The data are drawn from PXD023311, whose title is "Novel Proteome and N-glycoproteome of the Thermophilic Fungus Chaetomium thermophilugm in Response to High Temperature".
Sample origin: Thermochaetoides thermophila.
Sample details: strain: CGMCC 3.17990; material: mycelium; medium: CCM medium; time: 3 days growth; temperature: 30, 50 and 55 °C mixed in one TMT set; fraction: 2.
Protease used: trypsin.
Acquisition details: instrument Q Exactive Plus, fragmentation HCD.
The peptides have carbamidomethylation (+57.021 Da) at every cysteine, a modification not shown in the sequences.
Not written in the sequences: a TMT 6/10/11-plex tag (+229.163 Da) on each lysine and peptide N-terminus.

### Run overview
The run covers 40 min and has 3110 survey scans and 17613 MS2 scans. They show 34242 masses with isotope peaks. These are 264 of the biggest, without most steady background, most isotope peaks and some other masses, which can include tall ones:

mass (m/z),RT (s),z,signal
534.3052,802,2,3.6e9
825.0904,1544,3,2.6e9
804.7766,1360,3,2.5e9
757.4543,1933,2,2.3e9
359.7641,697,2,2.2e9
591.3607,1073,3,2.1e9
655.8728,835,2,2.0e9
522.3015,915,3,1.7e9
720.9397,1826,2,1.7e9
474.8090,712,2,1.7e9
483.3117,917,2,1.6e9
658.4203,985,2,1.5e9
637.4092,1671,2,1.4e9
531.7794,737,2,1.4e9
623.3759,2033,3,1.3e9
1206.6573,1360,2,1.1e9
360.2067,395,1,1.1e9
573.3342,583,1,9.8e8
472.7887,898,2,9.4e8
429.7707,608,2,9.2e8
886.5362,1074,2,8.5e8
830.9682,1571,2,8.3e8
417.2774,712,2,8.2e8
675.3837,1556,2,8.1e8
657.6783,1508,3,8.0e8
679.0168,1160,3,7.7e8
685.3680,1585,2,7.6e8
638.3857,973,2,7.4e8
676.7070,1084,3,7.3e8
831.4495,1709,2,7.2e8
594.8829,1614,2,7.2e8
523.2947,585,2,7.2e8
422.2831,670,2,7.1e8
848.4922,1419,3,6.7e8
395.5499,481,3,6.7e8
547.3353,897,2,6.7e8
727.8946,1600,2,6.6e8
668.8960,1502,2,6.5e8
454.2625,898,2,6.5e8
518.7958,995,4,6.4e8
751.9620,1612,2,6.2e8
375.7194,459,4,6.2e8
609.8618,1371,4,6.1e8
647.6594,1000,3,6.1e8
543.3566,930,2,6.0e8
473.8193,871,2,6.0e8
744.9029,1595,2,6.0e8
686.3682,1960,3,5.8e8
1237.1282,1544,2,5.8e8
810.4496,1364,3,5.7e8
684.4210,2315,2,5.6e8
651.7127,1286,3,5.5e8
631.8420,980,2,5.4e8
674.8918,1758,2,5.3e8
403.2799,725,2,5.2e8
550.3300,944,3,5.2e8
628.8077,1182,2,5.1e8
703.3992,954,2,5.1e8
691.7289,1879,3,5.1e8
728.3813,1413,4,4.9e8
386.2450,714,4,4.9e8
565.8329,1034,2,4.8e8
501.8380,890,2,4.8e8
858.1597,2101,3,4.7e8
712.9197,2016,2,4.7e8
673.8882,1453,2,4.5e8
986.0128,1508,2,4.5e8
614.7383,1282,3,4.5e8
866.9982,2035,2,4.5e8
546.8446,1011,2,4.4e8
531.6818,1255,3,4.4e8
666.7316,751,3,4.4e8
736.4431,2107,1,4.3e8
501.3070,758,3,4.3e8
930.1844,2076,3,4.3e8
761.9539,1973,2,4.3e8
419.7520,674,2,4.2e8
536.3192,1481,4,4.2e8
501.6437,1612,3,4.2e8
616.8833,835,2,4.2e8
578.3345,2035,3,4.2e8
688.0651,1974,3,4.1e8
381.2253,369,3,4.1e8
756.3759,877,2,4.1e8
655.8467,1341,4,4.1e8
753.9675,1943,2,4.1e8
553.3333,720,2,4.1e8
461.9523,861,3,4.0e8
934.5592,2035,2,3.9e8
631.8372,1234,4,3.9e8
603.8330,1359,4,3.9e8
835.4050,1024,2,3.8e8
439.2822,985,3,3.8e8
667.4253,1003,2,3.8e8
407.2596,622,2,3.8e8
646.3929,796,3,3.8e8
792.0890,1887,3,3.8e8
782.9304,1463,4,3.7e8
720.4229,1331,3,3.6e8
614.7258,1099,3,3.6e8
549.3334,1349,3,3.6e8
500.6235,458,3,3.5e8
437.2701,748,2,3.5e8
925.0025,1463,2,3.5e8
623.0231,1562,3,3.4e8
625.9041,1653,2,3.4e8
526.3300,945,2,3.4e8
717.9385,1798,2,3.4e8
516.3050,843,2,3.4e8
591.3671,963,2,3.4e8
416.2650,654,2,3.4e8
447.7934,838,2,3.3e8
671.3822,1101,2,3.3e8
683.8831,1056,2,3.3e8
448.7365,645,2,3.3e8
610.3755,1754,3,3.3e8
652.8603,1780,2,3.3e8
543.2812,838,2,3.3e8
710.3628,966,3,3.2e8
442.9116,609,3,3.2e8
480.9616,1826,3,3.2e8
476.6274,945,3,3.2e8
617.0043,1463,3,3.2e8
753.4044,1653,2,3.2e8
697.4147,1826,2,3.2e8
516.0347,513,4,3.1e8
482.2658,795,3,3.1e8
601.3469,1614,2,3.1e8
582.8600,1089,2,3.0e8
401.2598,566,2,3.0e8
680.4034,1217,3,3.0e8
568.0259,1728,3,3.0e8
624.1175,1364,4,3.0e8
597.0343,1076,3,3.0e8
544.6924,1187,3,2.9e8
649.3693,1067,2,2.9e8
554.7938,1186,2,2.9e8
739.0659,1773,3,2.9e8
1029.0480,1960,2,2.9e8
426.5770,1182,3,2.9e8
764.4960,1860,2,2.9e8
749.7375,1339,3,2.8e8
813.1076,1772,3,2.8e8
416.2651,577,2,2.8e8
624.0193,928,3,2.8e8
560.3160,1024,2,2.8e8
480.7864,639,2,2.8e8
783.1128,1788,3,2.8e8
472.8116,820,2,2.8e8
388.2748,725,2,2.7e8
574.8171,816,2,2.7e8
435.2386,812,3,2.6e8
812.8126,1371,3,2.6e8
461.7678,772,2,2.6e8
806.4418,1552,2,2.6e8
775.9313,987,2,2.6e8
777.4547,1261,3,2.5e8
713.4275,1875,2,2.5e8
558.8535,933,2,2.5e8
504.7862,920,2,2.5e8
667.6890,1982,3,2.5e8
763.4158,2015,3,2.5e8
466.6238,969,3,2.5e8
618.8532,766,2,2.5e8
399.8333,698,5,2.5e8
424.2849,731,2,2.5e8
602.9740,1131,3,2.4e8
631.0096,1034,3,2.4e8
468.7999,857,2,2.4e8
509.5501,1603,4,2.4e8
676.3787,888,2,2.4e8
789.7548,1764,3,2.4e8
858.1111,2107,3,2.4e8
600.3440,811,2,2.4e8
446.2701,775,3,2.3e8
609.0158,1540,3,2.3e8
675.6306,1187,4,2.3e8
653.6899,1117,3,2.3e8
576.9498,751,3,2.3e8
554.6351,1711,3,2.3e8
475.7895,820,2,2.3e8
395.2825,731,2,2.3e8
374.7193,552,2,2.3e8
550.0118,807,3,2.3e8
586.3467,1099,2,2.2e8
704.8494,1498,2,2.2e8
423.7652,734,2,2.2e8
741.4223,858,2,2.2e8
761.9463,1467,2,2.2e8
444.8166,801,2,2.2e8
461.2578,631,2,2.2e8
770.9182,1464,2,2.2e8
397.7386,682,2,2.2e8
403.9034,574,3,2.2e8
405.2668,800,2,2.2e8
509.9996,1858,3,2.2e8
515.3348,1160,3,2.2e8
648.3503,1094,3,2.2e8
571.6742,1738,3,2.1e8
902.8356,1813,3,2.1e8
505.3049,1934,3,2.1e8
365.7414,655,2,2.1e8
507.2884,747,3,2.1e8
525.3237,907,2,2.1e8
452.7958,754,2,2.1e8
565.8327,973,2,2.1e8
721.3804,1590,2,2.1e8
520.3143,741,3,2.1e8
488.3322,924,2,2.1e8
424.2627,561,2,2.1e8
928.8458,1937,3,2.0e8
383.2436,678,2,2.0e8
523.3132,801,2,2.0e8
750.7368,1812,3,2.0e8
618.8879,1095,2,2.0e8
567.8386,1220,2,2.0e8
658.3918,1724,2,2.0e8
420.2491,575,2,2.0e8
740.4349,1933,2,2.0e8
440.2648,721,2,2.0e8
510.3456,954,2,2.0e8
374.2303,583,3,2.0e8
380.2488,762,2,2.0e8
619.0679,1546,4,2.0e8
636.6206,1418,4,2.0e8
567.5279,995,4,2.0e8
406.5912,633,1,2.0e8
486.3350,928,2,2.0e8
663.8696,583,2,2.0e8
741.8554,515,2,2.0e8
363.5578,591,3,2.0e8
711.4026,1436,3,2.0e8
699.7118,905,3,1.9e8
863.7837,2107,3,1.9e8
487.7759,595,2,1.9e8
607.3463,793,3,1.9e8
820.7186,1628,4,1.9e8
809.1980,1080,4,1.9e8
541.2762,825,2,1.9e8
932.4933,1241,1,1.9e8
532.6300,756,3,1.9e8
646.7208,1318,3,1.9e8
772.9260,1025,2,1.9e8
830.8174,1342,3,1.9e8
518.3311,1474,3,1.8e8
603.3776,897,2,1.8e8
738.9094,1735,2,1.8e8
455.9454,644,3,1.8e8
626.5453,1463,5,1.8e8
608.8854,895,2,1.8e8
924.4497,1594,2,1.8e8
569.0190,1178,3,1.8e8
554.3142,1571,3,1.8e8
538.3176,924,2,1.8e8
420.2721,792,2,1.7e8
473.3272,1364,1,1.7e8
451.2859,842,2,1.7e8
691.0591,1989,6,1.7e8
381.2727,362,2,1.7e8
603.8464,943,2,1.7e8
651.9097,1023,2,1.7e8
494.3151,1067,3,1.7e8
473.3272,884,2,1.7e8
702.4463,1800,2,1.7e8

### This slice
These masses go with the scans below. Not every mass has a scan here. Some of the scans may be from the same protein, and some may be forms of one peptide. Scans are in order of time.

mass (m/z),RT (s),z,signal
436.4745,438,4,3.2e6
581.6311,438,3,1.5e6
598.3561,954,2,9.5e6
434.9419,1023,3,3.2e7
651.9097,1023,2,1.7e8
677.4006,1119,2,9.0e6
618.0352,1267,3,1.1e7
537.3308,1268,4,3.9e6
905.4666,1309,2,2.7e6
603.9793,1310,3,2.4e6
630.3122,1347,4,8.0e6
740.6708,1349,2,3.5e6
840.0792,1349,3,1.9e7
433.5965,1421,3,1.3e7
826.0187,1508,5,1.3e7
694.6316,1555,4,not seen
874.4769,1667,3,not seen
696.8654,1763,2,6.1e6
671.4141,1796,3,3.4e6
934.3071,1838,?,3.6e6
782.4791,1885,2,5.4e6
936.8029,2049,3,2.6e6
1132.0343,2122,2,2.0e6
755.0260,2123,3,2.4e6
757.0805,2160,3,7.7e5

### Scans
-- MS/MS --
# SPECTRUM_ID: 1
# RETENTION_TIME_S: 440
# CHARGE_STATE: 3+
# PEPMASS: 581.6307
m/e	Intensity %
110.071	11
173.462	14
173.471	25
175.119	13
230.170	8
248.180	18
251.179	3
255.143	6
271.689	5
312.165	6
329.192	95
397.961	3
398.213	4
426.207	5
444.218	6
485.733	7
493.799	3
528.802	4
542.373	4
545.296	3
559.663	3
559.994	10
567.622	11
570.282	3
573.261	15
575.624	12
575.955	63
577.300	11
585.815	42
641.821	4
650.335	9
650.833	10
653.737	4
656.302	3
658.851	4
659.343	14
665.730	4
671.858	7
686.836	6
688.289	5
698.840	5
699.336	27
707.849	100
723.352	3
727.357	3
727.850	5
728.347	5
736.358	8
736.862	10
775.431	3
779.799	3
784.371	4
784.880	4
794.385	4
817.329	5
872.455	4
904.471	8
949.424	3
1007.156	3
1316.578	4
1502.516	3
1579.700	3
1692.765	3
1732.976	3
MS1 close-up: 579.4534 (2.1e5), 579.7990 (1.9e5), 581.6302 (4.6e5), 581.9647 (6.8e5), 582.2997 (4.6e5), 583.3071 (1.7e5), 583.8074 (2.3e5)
Match: RRPGMVEDEN(+0.98)GPR
Certainty: very strong, 99%
Not ruled out: n/a
Fragment matches:
mz,ion
175.119,y1+
230.170,tag ion
255.143,y2-NH3+
271.689,b2++
312.165,y3-NH3+
329.192,y3+
426.207,y4-H2O+
444.218,y4+
542.373,b2+
573.261,y5+
575.624,prec-H2O+++
575.955,prec-NH3+++
577.300,b8-NH3++
585.815,b8++
641.821,b9-NH3++
650.335,b9++
650.833,b9++ M+1
688.289,y6+
698.840,b10-H2O++
699.336,b10-NH3++
707.849,b10++
727.357,b11-H2O++
727.850,b11-NH3++
728.347,b11-NH3++ M+1
736.358,b11++
736.862,b11++ M+1
784.880,b12++
817.329,y7+

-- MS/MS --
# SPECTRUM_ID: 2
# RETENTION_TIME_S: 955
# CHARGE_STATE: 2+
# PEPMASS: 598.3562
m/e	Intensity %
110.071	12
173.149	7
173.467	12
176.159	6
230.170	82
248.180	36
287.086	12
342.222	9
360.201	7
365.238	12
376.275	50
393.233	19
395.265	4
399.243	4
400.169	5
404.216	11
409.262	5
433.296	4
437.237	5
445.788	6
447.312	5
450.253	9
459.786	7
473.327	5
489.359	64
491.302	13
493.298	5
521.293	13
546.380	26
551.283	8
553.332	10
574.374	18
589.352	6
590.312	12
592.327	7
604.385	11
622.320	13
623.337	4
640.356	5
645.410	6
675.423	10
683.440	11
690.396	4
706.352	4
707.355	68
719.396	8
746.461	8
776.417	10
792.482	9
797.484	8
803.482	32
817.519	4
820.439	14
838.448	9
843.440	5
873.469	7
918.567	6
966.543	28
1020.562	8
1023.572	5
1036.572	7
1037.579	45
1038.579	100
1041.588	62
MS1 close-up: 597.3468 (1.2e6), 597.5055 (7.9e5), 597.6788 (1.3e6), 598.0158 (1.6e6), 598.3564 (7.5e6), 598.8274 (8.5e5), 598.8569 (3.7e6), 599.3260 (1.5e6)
Match: YGAADIK
Certainty: very strong, 99%
Not ruled out: n/a
Fragment matches:
mz,ion
230.170,tag ion
365.238,a1+
376.275,y1+
393.233,b1+
450.253,b2+
489.359,y2+
493.298,a3+
521.293,b3+
589.352,prec-H2O++
592.327,b4+
604.385,y3+
675.423,y4+
707.355,b5+
746.461,y5+
803.482,y6+
820.439,b6+

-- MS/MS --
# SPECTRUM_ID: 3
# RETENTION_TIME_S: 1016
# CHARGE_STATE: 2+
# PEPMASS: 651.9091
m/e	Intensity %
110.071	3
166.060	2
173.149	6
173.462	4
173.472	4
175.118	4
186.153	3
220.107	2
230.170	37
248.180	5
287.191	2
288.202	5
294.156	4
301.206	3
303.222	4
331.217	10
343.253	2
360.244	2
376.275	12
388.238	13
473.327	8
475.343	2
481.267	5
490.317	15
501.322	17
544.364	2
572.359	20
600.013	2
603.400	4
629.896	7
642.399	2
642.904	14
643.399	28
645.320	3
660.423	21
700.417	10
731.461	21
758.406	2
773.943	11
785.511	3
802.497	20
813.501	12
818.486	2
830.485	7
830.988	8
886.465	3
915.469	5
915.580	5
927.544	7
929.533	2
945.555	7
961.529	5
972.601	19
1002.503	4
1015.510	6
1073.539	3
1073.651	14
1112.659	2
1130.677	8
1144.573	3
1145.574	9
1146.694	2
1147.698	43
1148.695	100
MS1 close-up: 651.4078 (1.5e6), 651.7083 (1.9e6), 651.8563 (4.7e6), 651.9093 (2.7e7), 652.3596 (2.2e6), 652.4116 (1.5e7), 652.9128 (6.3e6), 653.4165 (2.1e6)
Match: TGLAAGINK
Certainty: very strong, 99%
Not ruled out: n/a
Fragment matches:
mz,ion
230.170,tag ion
303.222,a1+
331.217,b1+
360.244,a2+
376.275,y1+
388.238,b2+
473.327,a3+
490.317,y2+
501.322,b3+
544.364,a4+
572.359,b4+
603.400,y3+
642.904,prec-H2O++
643.399,b5+
660.423,y4+
700.417,b6+
731.461,y5+
785.511,a7+
802.497,y6+
813.501,b7+
915.580,y7+
927.544,b8+
972.601,y8+

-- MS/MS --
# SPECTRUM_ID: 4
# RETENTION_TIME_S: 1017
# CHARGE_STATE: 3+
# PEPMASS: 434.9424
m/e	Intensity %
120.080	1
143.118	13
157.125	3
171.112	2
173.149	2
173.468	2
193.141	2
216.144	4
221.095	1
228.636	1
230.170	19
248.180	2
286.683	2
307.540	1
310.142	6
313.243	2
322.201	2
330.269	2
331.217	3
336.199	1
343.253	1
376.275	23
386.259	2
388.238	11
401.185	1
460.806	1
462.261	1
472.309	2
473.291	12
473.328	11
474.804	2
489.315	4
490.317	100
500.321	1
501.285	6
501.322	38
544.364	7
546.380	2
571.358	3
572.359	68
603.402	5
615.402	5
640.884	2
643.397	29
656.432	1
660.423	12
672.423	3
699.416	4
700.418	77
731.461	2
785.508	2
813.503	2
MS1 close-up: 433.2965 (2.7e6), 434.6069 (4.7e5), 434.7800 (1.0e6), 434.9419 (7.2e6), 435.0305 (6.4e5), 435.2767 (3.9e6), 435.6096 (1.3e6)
Same neutral mass as scan 3, at another charge and at about the same time. Shared peaks include that scan's b5+, b6+, b7+, y1+, y2+, y3+, y4+ and y5+.
Match: TGLAAGINK
Certainty: very strong, 99%
Not ruled out: n/a
Fragment matches:
mz,ion
143.118,internal-GL-CO
171.112,internal-GL
230.170,tag ion
322.201,y4-NH3++
331.217,b1+
376.275,y1+
388.238,b2+
472.309,y2-H2O+
473.291,y2-NH3+
473.328,a3+
490.317,y2+
501.322,b3+
544.364,a4+
572.359,b4+
603.402,y3+
615.402,a5+
643.397,b5+
660.423,y4+
672.423,a6+
700.418,b6+
731.461,y5+
785.508,a7+
813.503,b7+

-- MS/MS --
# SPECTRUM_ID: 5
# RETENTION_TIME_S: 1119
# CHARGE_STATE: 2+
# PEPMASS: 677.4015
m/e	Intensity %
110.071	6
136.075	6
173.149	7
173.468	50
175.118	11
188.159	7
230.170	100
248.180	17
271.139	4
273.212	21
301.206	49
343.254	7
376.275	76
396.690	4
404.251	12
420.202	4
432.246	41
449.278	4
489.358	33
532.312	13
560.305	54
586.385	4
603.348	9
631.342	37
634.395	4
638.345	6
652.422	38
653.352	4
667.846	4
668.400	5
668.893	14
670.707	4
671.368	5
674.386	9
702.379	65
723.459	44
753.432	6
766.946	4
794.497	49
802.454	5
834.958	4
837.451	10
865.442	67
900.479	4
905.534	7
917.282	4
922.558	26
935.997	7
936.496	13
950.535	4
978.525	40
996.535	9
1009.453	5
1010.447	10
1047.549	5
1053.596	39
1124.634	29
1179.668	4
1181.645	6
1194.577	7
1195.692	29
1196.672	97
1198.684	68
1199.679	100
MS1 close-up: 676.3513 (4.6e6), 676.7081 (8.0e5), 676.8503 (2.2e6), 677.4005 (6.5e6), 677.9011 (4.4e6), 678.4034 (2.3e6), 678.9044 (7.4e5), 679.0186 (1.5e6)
Match: AMQAAYIK
Certainty: very strong, 99%
Not ruled out: n/a
Fragment matches:
mz,ion
136.075,immonium Y
230.170,tag ion
271.139,internal-QAA
273.212,a1+
301.206,b1+
376.275,y1+
404.251,a2+
432.246,b2+
489.358,y2+
532.312,a3+
560.305,b3+
603.348,a4+
631.342,b4+
652.422,y3+
668.400,prec-H2O++
668.893,prec-NH3++
674.386,a5+
702.379,b5+
723.459,y4+
794.497,y5+
837.451,a6+
865.442,b6+
905.534,y6-NH3+
922.558,y6+
950.535,a7+
978.525,b7+
1053.596,y7+

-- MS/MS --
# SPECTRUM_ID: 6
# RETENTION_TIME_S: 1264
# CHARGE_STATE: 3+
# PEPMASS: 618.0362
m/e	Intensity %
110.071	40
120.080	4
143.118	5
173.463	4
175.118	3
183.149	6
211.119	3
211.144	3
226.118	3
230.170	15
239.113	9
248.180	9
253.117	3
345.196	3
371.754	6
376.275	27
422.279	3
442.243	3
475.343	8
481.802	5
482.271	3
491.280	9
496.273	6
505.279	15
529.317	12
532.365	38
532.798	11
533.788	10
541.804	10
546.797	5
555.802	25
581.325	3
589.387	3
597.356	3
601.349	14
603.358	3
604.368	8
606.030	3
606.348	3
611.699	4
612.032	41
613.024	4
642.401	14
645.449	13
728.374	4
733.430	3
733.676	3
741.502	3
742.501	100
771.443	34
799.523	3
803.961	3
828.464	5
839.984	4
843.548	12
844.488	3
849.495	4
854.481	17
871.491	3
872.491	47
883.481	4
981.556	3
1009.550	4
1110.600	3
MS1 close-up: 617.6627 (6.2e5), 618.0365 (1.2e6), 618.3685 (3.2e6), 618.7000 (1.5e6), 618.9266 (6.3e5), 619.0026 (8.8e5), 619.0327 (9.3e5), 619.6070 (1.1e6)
Match: DALLETHTPIGVK
Certainty: very strong, 99%
Not ruled out: n/a
Fragment matches:
mz,ion
110.071,immonium H
183.149,internal-PI-CO
211.119,internal-TH-CO
211.144,internal-PI
230.170,tag ion
239.113,internal-TH
345.196,b1+
371.754,y5++
376.275,y1+
422.279,y6++
475.343,y2+
481.802,y7-H2O++
496.273,b7-H2O++
505.279,b7++
529.317,b3+
532.365,y3+
546.797,b8-H2O++
555.802,b8++
612.032,prec-H2O+++
642.401,b4+
645.449,y4+
742.501,y5+
771.443,b5+
843.548,y6+
854.481,b6-H2O+
872.491,b6+
981.556,a7+
1009.550,b7+
1110.600,b8+

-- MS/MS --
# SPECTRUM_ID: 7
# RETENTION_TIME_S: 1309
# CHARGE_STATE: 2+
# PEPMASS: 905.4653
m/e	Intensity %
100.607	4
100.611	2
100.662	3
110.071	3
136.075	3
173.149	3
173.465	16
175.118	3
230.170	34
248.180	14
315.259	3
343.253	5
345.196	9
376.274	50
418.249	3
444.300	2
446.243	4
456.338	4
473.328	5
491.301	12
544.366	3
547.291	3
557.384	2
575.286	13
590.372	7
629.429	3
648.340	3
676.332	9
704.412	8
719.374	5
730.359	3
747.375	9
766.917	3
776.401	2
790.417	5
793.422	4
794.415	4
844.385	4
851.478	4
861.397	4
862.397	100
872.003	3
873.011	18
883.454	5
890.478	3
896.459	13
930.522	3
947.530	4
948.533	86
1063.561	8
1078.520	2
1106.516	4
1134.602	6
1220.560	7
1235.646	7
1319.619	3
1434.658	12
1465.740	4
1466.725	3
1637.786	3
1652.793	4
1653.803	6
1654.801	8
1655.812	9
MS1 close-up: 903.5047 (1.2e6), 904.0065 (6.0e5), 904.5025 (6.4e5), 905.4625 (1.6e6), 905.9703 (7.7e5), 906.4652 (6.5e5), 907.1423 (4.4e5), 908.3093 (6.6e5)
Match: DTETADPFNVDK
Certainty: very strong, 99%
Not ruled out: n/a
Fragment matches:
mz,ion
230.170,tag ion
345.196,b1+
376.274,y1+
418.249,a2+
446.243,b2+
491.301,y2+
547.291,a3+
575.286,b3+
590.372,y3+
648.340,a4+
676.332,b4+
704.412,y4+
719.374,a5+
747.375,b5+
844.385,b6-H2O+
851.478,y5+
862.397,b6+
896.459,prec-H2O++
930.522,y6-H2O+
948.533,y6+
1063.561,y7+
1078.520,a8+
1106.516,b8+
1134.602,y8+
1220.560,b9+
1235.646,y9+
1319.619,b10+
1434.658,b11+
1465.740,y11+

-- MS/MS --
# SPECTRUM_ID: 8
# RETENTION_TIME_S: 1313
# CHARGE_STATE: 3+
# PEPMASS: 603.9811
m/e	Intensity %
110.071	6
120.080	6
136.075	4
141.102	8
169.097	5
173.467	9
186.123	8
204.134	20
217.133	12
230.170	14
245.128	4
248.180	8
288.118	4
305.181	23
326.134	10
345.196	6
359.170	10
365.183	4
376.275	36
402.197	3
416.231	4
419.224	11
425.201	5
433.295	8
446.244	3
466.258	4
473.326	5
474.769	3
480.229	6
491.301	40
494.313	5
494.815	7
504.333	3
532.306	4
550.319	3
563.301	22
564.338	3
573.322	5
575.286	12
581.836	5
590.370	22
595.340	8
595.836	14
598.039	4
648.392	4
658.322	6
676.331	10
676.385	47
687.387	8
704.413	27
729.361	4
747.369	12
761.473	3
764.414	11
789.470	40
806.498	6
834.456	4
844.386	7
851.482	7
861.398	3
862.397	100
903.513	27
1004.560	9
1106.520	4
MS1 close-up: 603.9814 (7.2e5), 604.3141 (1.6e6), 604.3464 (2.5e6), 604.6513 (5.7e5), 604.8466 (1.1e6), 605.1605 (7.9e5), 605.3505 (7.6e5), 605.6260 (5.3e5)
The same neutral mass as scan 7, at another charge and at about the same time. Shared peaks include that scan's b5+, b6+, b8+, y1+, y2+, y3+, y4+ and y5+.
Match: DTETADPFNVDK
Certainty: very strong, 99%
Not ruled out: n/a
Fragment matches:
mz,ion
120.080,immonium F
217.133,internal-PF-CO
230.170,tag ion
245.128,internal-PF
288.118,internal-TAD
345.196,b1+
359.170,internal-PFN
376.275,y1+
446.244,b2+
466.258,y6-NH3++
474.769,y6++
491.301,y2+
575.286,b3+
590.370,y3+
658.322,b4-H2O+
676.331,b4+
687.387,y4-NH3+
704.413,y4+
729.361,b5-H2O+
747.369,b5+
834.456,y5-NH3+
844.386,b6-H2O+
851.482,y5+
862.397,b6+
1106.520,b8+

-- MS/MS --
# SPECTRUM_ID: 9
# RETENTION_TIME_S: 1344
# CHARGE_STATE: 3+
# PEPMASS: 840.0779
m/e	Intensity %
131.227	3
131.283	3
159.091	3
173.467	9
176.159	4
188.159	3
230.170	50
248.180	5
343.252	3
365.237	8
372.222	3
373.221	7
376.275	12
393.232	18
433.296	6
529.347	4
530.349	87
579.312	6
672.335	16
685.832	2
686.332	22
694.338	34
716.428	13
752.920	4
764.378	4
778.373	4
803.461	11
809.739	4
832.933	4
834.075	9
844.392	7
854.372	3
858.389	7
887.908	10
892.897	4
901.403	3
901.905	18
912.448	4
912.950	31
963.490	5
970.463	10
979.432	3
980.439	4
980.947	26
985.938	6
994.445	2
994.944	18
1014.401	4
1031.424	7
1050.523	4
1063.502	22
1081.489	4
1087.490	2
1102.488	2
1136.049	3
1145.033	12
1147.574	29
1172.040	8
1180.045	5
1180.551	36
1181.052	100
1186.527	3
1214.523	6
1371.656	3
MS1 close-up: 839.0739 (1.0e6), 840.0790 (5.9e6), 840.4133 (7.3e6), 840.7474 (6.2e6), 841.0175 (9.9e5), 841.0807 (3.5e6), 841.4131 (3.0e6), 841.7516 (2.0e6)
Match: YWDCCKPSCSWPGK
Certainty: very strong, 99%
Not ruled out: n/a
Fragment matches:
mz,ion
159.091,immonium W
230.170,tag ion
365.237,a1+
376.275,y1+
393.232,b1+
433.296,y2+
530.349,y3+
579.312,b2+
686.332,b6++
694.338,b3+
716.428,y4+
752.920,y9++
778.373,b8++
803.461,y5+
832.933,y10++
834.075,prec-H2O+++
854.372,b4+
858.389,b9++
892.897,b10-H2O++
901.905,b10++
912.950,y11++
963.490,y6+
970.463,y12++
985.938,b11-H2O++
994.944,b11++
1014.401,b5+
1050.523,y7+
1063.502,y13++
1147.574,y8+
1371.656,b6+

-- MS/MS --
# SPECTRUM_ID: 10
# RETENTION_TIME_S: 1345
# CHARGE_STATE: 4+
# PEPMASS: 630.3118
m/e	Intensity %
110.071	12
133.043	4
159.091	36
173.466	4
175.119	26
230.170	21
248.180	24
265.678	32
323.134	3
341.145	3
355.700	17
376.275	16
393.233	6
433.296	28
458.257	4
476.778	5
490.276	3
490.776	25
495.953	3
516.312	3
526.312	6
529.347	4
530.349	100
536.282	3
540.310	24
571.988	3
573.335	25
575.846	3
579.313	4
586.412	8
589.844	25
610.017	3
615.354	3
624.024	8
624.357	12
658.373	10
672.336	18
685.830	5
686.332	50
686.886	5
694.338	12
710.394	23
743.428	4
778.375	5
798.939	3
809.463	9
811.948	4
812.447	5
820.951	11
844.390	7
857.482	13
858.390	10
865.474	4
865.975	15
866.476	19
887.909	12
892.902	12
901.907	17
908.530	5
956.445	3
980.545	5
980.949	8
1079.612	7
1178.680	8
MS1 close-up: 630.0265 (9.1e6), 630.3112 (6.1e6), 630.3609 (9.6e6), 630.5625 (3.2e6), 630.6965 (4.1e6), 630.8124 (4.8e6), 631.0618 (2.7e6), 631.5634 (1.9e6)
Same neutral mass as scan 9, at another charge and at about the same time. Shared peaks include scan 9's b3+, b6++, b8++, b9++, b10++, y1+, y2+ and y3+.
Match: YWDCCKPSCSWPGK
Certainty: very strong, 99%
Not ruled out: n/a
Fragment matches:
mz,ion
133.043,immonium C(cam)
159.091,immonium W
230.170,tag ion
265.678,y3++
376.275,y1+
393.233,b1+
433.296,y2+
530.349,y3+
579.313,b2+
686.332,b6++
694.338,b3+
778.375,b8++
858.390,b9++
892.902,b10-H2O++
901.907,b10++

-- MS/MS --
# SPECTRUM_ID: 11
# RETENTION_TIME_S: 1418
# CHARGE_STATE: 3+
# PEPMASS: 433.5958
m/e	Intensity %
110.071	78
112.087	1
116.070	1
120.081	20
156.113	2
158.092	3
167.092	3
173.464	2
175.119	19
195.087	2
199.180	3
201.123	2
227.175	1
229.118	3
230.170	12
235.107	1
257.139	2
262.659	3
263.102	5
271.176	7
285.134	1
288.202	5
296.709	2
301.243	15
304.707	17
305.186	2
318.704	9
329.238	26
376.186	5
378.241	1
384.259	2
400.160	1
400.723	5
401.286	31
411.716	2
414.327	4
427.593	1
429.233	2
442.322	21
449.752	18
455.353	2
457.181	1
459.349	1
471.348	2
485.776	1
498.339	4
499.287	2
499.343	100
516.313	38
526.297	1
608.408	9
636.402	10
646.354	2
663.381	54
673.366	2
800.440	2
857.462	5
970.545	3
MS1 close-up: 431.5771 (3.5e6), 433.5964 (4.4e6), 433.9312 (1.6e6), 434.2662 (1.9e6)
Match: VIGHFDLIR
Certainty: very strong, 99%
Not ruled out: n/a
Fragment matches:
mz,ion
110.071,immonium H
112.087,immonium R-NH3
120.081,immonium F
158.092,y1-NH3+
167.092,internal-GH-CO
175.119,y1+
195.087,internal-GH
199.180,internal-LI-CO
201.123,internal-DL-CO
227.175,internal-LI
229.118,internal-DL
230.170,tag ion
235.107,internal-FD-CO
257.139,internal-HF-CO
263.102,internal-FD
271.176,y2-NH3+
285.134,internal-HF
288.202,y2+
301.243,a1+
318.704,b4++
329.238,b1+
376.186,internal-FDL
384.259,y3-NH3+
400.160,internal-HFD
400.723,y6++
401.286,y3+
414.327,a2+
427.593,prec-H2O+++
429.233,y7++
442.322,b2+
449.752,b6++
457.181,internal-GHFD
471.348,a3+
485.776,y8++
499.287,y4-NH3+
499.343,b3+
516.313,y4+
608.408,a4+
636.402,b4+
646.354,y5-NH3+
663.381,y5+
800.440,y6+
857.462,y7+
970.545,y8+

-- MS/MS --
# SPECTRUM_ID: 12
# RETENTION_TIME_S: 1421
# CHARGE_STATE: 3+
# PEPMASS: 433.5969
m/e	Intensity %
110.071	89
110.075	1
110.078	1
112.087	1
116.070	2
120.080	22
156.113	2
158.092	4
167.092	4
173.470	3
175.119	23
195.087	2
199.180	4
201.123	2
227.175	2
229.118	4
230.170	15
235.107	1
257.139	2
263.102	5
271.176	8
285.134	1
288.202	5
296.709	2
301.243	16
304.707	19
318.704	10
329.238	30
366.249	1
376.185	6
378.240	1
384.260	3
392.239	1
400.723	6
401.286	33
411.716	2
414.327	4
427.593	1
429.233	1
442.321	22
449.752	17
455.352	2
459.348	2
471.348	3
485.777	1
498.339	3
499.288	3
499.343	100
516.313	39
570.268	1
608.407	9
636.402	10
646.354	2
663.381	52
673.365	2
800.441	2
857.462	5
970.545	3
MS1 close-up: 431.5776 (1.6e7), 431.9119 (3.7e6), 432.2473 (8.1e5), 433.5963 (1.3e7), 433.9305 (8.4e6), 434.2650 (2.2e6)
The same precursor as scan 11 and at about the same time. The peaks in common include that scan's y4+, y5+, y6+, y6++, y7+, y7++, y8+ and y8++.
Match: VIGHFDLIR
Certainty: very strong, 99%
Not ruled out: n/a
Fragment matches:
mz,ion
110.071,immonium H
112.087,immonium R-NH3
120.080,immonium F
158.092,y1-NH3+
167.092,internal-GH-CO
175.119,y1+
195.087,internal-GH
199.180,internal-LI-CO
201.123,internal-DL-CO
227.175,internal-LI
229.118,internal-DL
230.170,tag ion
235.107,internal-FD-CO
257.139,internal-HF-CO
263.102,internal-FD
271.176,y2-NH3+
285.134,internal-HF
288.202,y2+
301.243,a1+
318.704,b4++
329.238,b1+
376.185,internal-FDL
384.260,y3-NH3+
392.239,b5++
400.723,y6++
401.286,y3+
414.327,a2+
427.593,prec-H2O+++
429.233,y7++
442.321,b2+
449.752,b6++
471.348,a3+
485.777,y8++
499.288,y4-NH3+
499.343,b3+
516.313,y4+
608.407,a4+
636.402,b4+
646.354,y5-NH3+
663.381,y5+
800.441,y6+
857.462,y7+
970.545,y8+

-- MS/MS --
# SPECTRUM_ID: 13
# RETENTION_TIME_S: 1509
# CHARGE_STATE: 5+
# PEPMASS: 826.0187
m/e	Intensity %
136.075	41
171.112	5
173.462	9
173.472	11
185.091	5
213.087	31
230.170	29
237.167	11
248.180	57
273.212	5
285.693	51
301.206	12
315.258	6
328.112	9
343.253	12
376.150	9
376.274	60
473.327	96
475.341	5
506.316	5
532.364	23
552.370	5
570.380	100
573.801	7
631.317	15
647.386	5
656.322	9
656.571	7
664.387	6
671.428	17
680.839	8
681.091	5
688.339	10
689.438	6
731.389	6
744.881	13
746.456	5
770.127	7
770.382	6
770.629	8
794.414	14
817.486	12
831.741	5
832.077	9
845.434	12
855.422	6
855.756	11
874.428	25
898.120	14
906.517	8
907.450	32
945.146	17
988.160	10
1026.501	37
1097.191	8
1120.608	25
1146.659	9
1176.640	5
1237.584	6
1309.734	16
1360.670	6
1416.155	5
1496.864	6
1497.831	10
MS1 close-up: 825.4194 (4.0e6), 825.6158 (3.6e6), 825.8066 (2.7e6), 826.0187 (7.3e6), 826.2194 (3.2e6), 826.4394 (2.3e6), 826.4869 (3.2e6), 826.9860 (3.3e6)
Match: no confident match
Some peaks fit a peptide that may have been co-isolated: IYGTIEVDGVK [z=2] - y1+ 376.274, y2+ 475.341, b2+ 506.316, y3+ 532.364, b4+ 664.387, y5+ 746.456, b6+ 906.517, b8+ 1120.608, y9+ 1146.659

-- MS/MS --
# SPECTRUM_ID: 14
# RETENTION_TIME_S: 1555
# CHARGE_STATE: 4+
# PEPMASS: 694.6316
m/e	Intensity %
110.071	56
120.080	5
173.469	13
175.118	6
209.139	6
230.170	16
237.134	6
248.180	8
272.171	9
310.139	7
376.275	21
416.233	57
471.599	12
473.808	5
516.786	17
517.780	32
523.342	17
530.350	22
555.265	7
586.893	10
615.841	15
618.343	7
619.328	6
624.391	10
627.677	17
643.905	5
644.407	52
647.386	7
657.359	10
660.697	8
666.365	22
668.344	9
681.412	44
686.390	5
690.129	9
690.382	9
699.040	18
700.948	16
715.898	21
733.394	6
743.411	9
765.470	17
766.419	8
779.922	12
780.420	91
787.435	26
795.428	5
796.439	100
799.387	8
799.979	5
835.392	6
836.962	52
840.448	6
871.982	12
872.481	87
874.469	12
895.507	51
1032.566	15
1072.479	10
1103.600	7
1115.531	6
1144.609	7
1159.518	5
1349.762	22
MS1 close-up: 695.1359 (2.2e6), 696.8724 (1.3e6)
Match: VKPYLIDLESSN(+0.98)GTMLNHER
Certainty: moderate, 65%
Not ruled out: VKPYLIDLESSNGTMLNHER at M+1 (very weak, 20%)
Fragment matches, assuming the first:
mz,ion
110.071,immonium H
175.118,y1+
230.170,tag ion
473.808,b4++
530.350,b5++
555.265,y4+
586.893,b6++
644.407,b7++
668.344,y5+
700.948,b8++
765.470,b9++
799.387,y6+
799.979,b10-H2O++
1072.479,y9+
1159.518,y10+

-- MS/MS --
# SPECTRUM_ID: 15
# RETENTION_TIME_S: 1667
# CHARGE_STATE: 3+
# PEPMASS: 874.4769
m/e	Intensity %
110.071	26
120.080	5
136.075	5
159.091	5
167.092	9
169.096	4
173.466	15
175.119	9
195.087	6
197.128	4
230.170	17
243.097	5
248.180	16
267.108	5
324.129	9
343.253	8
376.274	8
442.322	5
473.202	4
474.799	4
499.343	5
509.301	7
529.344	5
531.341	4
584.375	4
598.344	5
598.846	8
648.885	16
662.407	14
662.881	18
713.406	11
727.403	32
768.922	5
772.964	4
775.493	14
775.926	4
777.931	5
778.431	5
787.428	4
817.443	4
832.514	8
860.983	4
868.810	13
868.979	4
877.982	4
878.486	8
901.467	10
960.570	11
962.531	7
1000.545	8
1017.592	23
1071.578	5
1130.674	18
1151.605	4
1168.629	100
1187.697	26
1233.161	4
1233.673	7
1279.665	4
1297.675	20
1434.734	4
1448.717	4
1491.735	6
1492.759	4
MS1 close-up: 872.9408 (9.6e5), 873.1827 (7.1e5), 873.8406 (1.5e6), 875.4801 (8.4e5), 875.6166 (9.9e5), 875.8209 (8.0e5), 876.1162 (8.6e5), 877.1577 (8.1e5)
Match: LVGYLGQGIGHEPAVNEEQLLR
Certainty: very strong, 99%
Not ruled out: n/a
Fragment matches:
mz,ion
110.071,immonium H
136.075,immonium Y
167.092,internal-GH-CO
169.096,internal-PA
175.119,y1+
195.087,internal-GH
230.170,tag ion
267.108,internal-HE
324.129,internal-GHE
343.253,b1+
442.322,b2+
499.343,b3+
529.344,y4+
662.407,b4+
662.881,b11++
727.403,b12++
775.493,b5+
775.926,b13++
787.428,y6+
832.514,b6+
860.983,b15++
868.810,prec-NH3+++
901.467,y7+
960.570,b7+
1000.545,y8+
1017.592,b8+
1071.578,y9+
1130.674,b9+
1151.605,y10-NH3+
1168.629,y10+
1187.697,b10+
1279.665,y11-H2O+
1297.675,y11+
1434.734,y12+

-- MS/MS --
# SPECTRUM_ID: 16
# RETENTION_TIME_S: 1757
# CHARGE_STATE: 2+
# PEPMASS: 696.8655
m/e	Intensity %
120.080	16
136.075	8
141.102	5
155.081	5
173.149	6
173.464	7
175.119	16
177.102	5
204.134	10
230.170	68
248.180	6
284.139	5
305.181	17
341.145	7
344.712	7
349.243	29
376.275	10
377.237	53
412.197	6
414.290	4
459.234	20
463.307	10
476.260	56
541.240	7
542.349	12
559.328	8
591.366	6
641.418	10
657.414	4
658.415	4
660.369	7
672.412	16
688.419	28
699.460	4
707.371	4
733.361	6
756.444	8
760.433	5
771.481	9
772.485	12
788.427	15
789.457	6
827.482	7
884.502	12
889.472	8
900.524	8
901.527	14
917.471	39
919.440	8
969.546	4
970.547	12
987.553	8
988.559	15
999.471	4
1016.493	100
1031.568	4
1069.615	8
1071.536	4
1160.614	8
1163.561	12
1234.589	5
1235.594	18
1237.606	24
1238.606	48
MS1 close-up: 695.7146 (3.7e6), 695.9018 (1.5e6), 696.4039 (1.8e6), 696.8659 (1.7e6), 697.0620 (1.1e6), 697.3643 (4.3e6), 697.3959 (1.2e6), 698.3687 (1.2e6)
Match: FPWQEPGFR
Certainty: very strong, 99%
Not ruled out: n/a
Fragment matches:
mz,ion
120.080,immonium F
155.081,internal-PG
175.119,y1+
230.170,tag ion
284.139,internal-PW
349.243,a1+
377.237,b1+
412.197,internal-PWQ
459.234,y4-NH3+
476.260,y4+
541.240,internal-PWQE
660.369,b3+
733.361,y6+
760.433,a4+
788.427,b4+
889.472,a5+
917.471,b5+
919.440,y7+
999.471,y8-NH3+
1016.493,y8+
1071.536,b7+

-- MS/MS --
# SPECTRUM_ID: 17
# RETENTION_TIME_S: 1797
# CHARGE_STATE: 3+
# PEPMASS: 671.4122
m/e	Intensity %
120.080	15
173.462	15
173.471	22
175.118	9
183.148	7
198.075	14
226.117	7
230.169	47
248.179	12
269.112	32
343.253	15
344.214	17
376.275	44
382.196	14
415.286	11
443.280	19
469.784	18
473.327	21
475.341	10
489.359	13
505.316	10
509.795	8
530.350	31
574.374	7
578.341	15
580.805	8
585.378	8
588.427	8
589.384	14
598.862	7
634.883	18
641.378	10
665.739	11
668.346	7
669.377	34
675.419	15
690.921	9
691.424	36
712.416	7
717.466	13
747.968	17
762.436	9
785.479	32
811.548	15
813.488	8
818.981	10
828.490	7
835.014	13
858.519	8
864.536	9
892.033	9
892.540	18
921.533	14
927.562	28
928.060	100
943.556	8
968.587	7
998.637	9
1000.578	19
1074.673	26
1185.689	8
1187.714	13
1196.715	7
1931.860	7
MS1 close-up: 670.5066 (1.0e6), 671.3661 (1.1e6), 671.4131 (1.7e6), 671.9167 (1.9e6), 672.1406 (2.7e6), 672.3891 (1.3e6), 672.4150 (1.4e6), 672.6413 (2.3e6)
Match: NVPEIRPLFEVIK
Certainty: very strong, 99%
Not ruled out: n/a
Fragment matches:
mz,ion
120.080,immonium F
230.169,tag ion
344.214,b1+
376.275,y1+
415.286,a2+
443.280,b2+
469.784,b6++
489.359,y2+
509.795,b7-NH3++
588.427,y3+
641.378,a4+
665.739,prec-NH3+++
669.377,b4+
717.466,y4+
762.436,b11++
785.479,y11++
818.981,b12++
835.014,y12++
864.536,y5+
921.533,b6-NH3+
1074.673,y7+

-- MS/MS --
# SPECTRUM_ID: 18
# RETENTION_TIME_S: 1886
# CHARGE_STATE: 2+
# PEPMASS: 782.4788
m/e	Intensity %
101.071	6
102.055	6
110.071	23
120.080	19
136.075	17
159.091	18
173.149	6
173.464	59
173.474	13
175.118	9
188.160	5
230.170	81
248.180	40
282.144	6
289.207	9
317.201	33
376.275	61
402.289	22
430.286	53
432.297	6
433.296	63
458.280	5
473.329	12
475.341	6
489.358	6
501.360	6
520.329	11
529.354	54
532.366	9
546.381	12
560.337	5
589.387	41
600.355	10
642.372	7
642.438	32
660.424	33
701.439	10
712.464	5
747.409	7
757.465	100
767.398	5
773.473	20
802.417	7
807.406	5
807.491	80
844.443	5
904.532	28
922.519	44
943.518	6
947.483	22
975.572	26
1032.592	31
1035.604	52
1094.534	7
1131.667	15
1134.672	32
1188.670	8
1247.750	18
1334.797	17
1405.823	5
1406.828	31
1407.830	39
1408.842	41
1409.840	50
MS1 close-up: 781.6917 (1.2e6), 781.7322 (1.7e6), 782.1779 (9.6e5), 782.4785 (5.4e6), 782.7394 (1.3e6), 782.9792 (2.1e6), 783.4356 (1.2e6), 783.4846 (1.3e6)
Match: SIVLN(+0.98)FAGVGK
Certainty: very strong, 99%
Not ruled out: n/a
Fragment matches:
mz,ion
120.080,immonium F
230.170,tag ion
289.207,a1+
317.201,b1+
376.275,y1+
402.289,a2+
430.286,b2+
433.296,y2+
501.360,a3+
529.354,b3+
532.366,y3+
589.387,y4+
642.438,b4+
660.424,y5+
757.465,b5+
773.473,prec-H2O++
807.491,y6+
904.532,b6+
922.519,y7+
975.572,b7+
1032.592,b8+
1035.604,y8+
1131.667,b9+
1134.672,y9+
1247.750,y10+

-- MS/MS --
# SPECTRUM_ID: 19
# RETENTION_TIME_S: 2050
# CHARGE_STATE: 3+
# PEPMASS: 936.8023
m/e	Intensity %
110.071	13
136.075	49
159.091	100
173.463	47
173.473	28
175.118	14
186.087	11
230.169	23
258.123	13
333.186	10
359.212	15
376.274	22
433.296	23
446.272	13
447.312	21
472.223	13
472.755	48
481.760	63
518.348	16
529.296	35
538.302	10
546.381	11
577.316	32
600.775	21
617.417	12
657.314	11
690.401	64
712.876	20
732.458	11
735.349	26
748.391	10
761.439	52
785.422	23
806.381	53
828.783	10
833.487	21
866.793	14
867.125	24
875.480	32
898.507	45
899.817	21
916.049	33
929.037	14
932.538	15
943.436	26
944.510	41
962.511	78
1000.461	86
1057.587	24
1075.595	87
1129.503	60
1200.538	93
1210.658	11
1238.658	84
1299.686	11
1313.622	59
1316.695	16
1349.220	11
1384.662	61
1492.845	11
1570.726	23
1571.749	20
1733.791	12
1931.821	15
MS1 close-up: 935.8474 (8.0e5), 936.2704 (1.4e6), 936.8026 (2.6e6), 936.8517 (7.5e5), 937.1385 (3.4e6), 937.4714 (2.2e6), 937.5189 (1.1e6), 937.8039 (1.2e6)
Match: EFALANSLYWALAEGHACEISAR
Certainty: very strong, 99%
Not ruled out: n/a
Fragment matches:
mz,ion
110.071,immonium H
136.075,immonium Y
159.091,immonium W
175.118,y1+
186.087,internal-AN
230.169,tag ion
258.123,internal-WA
333.186,y3+
359.212,b1+
446.272,y4+
472.223,y8++
577.316,b3+
600.775,y11++
657.314,y12++
690.401,b4+
735.349,y6+
761.439,b5+
806.381,y7+
875.480,b6+
943.436,y8+
944.510,b7-H2O+
962.511,b7+
1000.461,y9+
1057.587,b8-H2O+
1075.595,b8+
1129.503,y10+
1200.538,y11+
1210.658,a9+
1238.658,b9+
1313.622,y12+
1384.662,y13+
1570.726,y14+
1733.791,y15+
Likely also present: EPTEVLPSSLPIPEWASEVAAK [z=3] - y1+ 376.274, y2+ 447.312, y3+ 518.348, y4+ 617.417, b5+ 785.422, y6+ 833.487, b6+ 898.507, y10+ 1316.695, b12+ 1492.845

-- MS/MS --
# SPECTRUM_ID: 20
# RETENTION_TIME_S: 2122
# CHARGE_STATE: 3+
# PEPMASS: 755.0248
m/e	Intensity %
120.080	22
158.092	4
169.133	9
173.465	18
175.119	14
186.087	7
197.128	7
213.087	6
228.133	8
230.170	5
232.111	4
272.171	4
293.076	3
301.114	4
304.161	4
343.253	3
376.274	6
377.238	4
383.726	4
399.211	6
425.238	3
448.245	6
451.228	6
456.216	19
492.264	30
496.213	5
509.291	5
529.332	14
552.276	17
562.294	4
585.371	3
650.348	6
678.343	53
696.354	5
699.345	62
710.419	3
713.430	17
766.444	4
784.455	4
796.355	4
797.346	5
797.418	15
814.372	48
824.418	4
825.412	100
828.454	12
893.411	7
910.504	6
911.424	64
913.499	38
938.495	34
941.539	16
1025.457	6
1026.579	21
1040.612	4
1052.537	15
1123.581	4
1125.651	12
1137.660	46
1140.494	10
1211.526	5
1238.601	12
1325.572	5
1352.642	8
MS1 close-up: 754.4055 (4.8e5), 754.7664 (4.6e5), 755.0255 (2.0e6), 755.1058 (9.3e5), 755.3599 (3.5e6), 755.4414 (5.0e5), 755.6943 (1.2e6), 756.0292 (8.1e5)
Match: FDWFLNADNPN(+0.98)FTFER
Certainty: very strong, 99%
Not ruled out: n/a
Fragment matches:
mz,ion
120.080,immonium F
158.092,y1-NH3+
175.119,y1+
186.087,internal-NA
213.087,internal-PN(+0.98)
228.133,internal-LN
230.170,tag ion
301.114,internal-NAD
304.161,y2+
377.238,b1+
451.228,y3+
456.216,y7++
492.264,b2+
552.276,y4+
650.348,a3+
678.343,b3+
699.345,y5+
796.355,y6-H2O+
797.346,y6-NH3+
797.418,a4+
814.372,y6+
825.412,b4+
893.411,y7-H2O+
910.504,a5+
911.424,y7+
938.495,b5+
1025.457,y8+
1052.537,b6+
1123.581,b7+
1140.494,y9+
1211.526,y10+
1238.601,b8+
1325.572,y11+
1352.642,b9+

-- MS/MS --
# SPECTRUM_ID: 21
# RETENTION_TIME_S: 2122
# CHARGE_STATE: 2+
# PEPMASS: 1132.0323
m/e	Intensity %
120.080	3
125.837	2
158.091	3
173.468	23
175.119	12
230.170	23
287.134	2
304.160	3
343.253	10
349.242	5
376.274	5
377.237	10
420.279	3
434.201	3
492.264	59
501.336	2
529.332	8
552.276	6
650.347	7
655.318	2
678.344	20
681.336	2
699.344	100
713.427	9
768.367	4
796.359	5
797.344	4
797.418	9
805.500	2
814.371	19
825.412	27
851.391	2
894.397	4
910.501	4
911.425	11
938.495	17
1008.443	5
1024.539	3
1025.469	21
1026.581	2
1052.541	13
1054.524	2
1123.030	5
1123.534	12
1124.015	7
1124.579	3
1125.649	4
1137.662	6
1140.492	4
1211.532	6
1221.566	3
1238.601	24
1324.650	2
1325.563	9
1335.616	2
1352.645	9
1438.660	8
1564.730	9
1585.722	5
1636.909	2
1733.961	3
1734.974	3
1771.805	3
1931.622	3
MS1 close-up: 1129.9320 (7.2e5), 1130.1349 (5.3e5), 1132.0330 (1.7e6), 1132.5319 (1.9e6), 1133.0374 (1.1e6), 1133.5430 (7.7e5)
Same neutral mass as scan 20, at another charge and at about the same time. The peaks in common include that scan's y4+, y5+, y6+, y7+, y8+, y9+, y10+ and y11+.
Match: FDWFLNADNPN(+0.98)FTFER
Certainty: very strong, 99%
Not ruled out: n/a
Fragment matches:
mz,ion
120.080,immonium F
158.091,y1-NH3+
175.119,y1+
230.170,tag ion
287.134,y2-NH3+
304.160,y2+
349.242,a1+
377.237,b1+
434.201,y3-NH3+
492.264,b2+
552.276,y4+
650.347,a3+
678.344,b3+
681.336,y5-H2O+
699.344,y5+
796.359,y6-H2O+
797.344,y6-NH3+
797.418,a4+
814.371,y6+
825.412,b4+
894.397,y7-NH3+
910.501,a5+
911.425,y7+
938.495,b5+
1008.443,y8-NH3+
1024.539,a6+
1025.469,y8+
1052.541,b6+
1123.030,prec-H2O++
1123.534,prec-H2O++ M+1
1140.492,y9+
1211.532,y10+
1221.566,b8-NH3+
1238.601,b8+
1324.650,a9+
1325.563,y11+
1335.616,b9-NH3+
1352.645,b9+
1438.660,y12+
1564.730,b11+
1585.722,y13+
1771.805,y14+

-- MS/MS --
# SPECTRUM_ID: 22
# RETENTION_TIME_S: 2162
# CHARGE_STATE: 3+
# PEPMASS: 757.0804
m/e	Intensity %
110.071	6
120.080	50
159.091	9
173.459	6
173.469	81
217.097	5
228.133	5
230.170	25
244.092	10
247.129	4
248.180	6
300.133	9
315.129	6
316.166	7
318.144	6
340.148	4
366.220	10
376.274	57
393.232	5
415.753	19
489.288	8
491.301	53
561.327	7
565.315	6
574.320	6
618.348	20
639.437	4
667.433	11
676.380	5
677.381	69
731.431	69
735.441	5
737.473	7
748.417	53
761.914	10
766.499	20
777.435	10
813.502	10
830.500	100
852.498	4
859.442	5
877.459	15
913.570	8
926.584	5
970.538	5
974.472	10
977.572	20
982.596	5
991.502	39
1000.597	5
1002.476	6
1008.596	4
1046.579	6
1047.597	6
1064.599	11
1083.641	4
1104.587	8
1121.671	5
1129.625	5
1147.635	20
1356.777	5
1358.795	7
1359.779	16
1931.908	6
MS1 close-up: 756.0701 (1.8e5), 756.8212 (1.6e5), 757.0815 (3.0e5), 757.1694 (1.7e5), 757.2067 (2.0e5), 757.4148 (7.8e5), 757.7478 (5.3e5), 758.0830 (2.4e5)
Match: M(+15.99)IAGLVFSTLNEAWDK
Certainty: very strong, 99%
Not ruled out: n/a
Fragment matches:
mz,ion
120.080,immonium F
159.091,immonium W
228.133,internal-LN
230.170,tag ion
244.092,internal-NE
315.129,internal-NEA
376.274,y1+
491.301,y2+
561.327,b3+
618.348,b4+
667.433,b5-CH4SO+
677.381,y3+
731.431,b5+
748.417,y4+
766.499,b6-CH4SO+
830.500,b6+
859.442,y5-H2O+
877.459,y5+
913.570,b7-CH4SO+
974.472,y6-NH3+
977.572,b7+
991.502,y6+
1000.597,b8-CH4SO+
1064.599,b8+
1104.587,y7+
1147.635,b9-H2O+
Likely also present: YLGVDLFTK [z=2] - y4+ 737.473, b5+ 777.435, y5+ 852.498, y7+ 1008.596, y8+ 1121.671

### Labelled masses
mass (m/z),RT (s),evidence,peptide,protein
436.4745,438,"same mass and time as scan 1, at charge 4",RRPGMVEDEN(+0.98)GPR,Protein kinase domain-containing protein (G0SFC6)
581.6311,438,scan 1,RRPGMVEDEN(+0.98)GPR,Protein kinase domain-containing protein (G0SFC6)
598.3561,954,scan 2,YGAADIK,Protein kinase domain-containing protein (G0SFC6)
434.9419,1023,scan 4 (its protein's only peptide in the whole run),TGLAAGINK,60S ribosomal protein L36 (G0SGG0) (rests on one peptide)
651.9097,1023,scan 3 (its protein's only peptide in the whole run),TGLAAGINK,60S ribosomal protein L36 (G0SGG0) (rests on one peptide)
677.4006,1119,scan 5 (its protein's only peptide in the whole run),AMQAAYIK,Trafficking protein particle complex subunit 2-like protein (G0S9B0) (rests on one peptide)
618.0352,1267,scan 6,DALLETHTPIGVK,Putative molybdenum ion binding protein (G0S5H8)
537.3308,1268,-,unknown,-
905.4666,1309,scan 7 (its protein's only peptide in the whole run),DTETADPFNVDK,Pre-mRNA-processing protein 45 (G0SF87) (rests on one peptide)
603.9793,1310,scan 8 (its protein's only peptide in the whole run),DTETADPFNVDK,Pre-mRNA-processing protein 45 (G0SF87) (rests on one peptide)
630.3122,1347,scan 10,YWDCCKPSCSWPGK,Cellulase (G0S9D9)
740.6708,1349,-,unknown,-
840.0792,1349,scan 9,YWDCCKPSCSWPGK,Cellulase (G0S9D9)
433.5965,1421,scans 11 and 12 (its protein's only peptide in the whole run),VIGHFDLIR,Histidinol-phosphatase (G0S3U1) (rests on one peptide)
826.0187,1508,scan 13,unknown,-
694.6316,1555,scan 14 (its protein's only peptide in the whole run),VKPYLIDLESSN(+0.98)GTMLNHER (uncertain),FHA domain-containing protein (G0S2J9) (rests on one peptide)
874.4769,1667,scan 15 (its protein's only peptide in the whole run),LVGYLGQGIGHEPAVNEEQLLR,Carboxylic ester hydrolase (G0S216) (rests on one peptide)
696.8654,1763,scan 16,FPWQEPGFR,Putative molybdenum ion binding protein (G0S5H8)
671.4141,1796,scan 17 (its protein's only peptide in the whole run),NVPEIRPLFEVIK,Putative LAS seventeen-binding protein (G0S3V3) (rests on one peptide)
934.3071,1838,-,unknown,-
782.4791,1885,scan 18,SIVLN(+0.98)FAGVGK,ATP synthase subunit gamma (G0SCM3)
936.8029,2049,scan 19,EFALANSLYWALAEGHACEISAR,ATP synthase subunit gamma (G0SCM3)
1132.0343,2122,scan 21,FDWFLNADNPN(+0.98)FTFER,Cellulase (G0S9D9)
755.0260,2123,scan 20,FDWFLNADNPN(+0.98)FTFER,Cellulase (G0S9D9)
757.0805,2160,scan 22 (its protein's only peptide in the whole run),M(+15.99)IAGLVFSTLNEAWDK,UBA domain-containing protein (G0SG67) (rests on one peptide)

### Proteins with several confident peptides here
- Scans 1 and 2: 2 peptides of Protein kinase domain-containing protein (CTHT_0061570, G0SFC6, Chaetomium thermophilum). These scans cover residues 192-198 and 411-423 of its 437 residues.
- Scans 6 and 16: 2 peptides of Putative molybdenum ion binding protein (CTHT_0033010, G0S5H8, Chaetomium thermophilum). These scans cover residues 46-58 and 200-208 of its 471 residues.
- Scans 9, 10, 20 and 21: 2 peptides of Cellulase (CTHT_0045500, G0S9D9, Chaetomium thermophilum). These scans cover residues 29-42 and 191-206 of its 314 residues.
- Scans 18 and 19: 2 peptides of ATP synthase subunit gamma (CTHT_0057740, G0SCM3, Chaetomium thermophilum). These scans cover residues 147-157 and 229-251 of its 298 residues.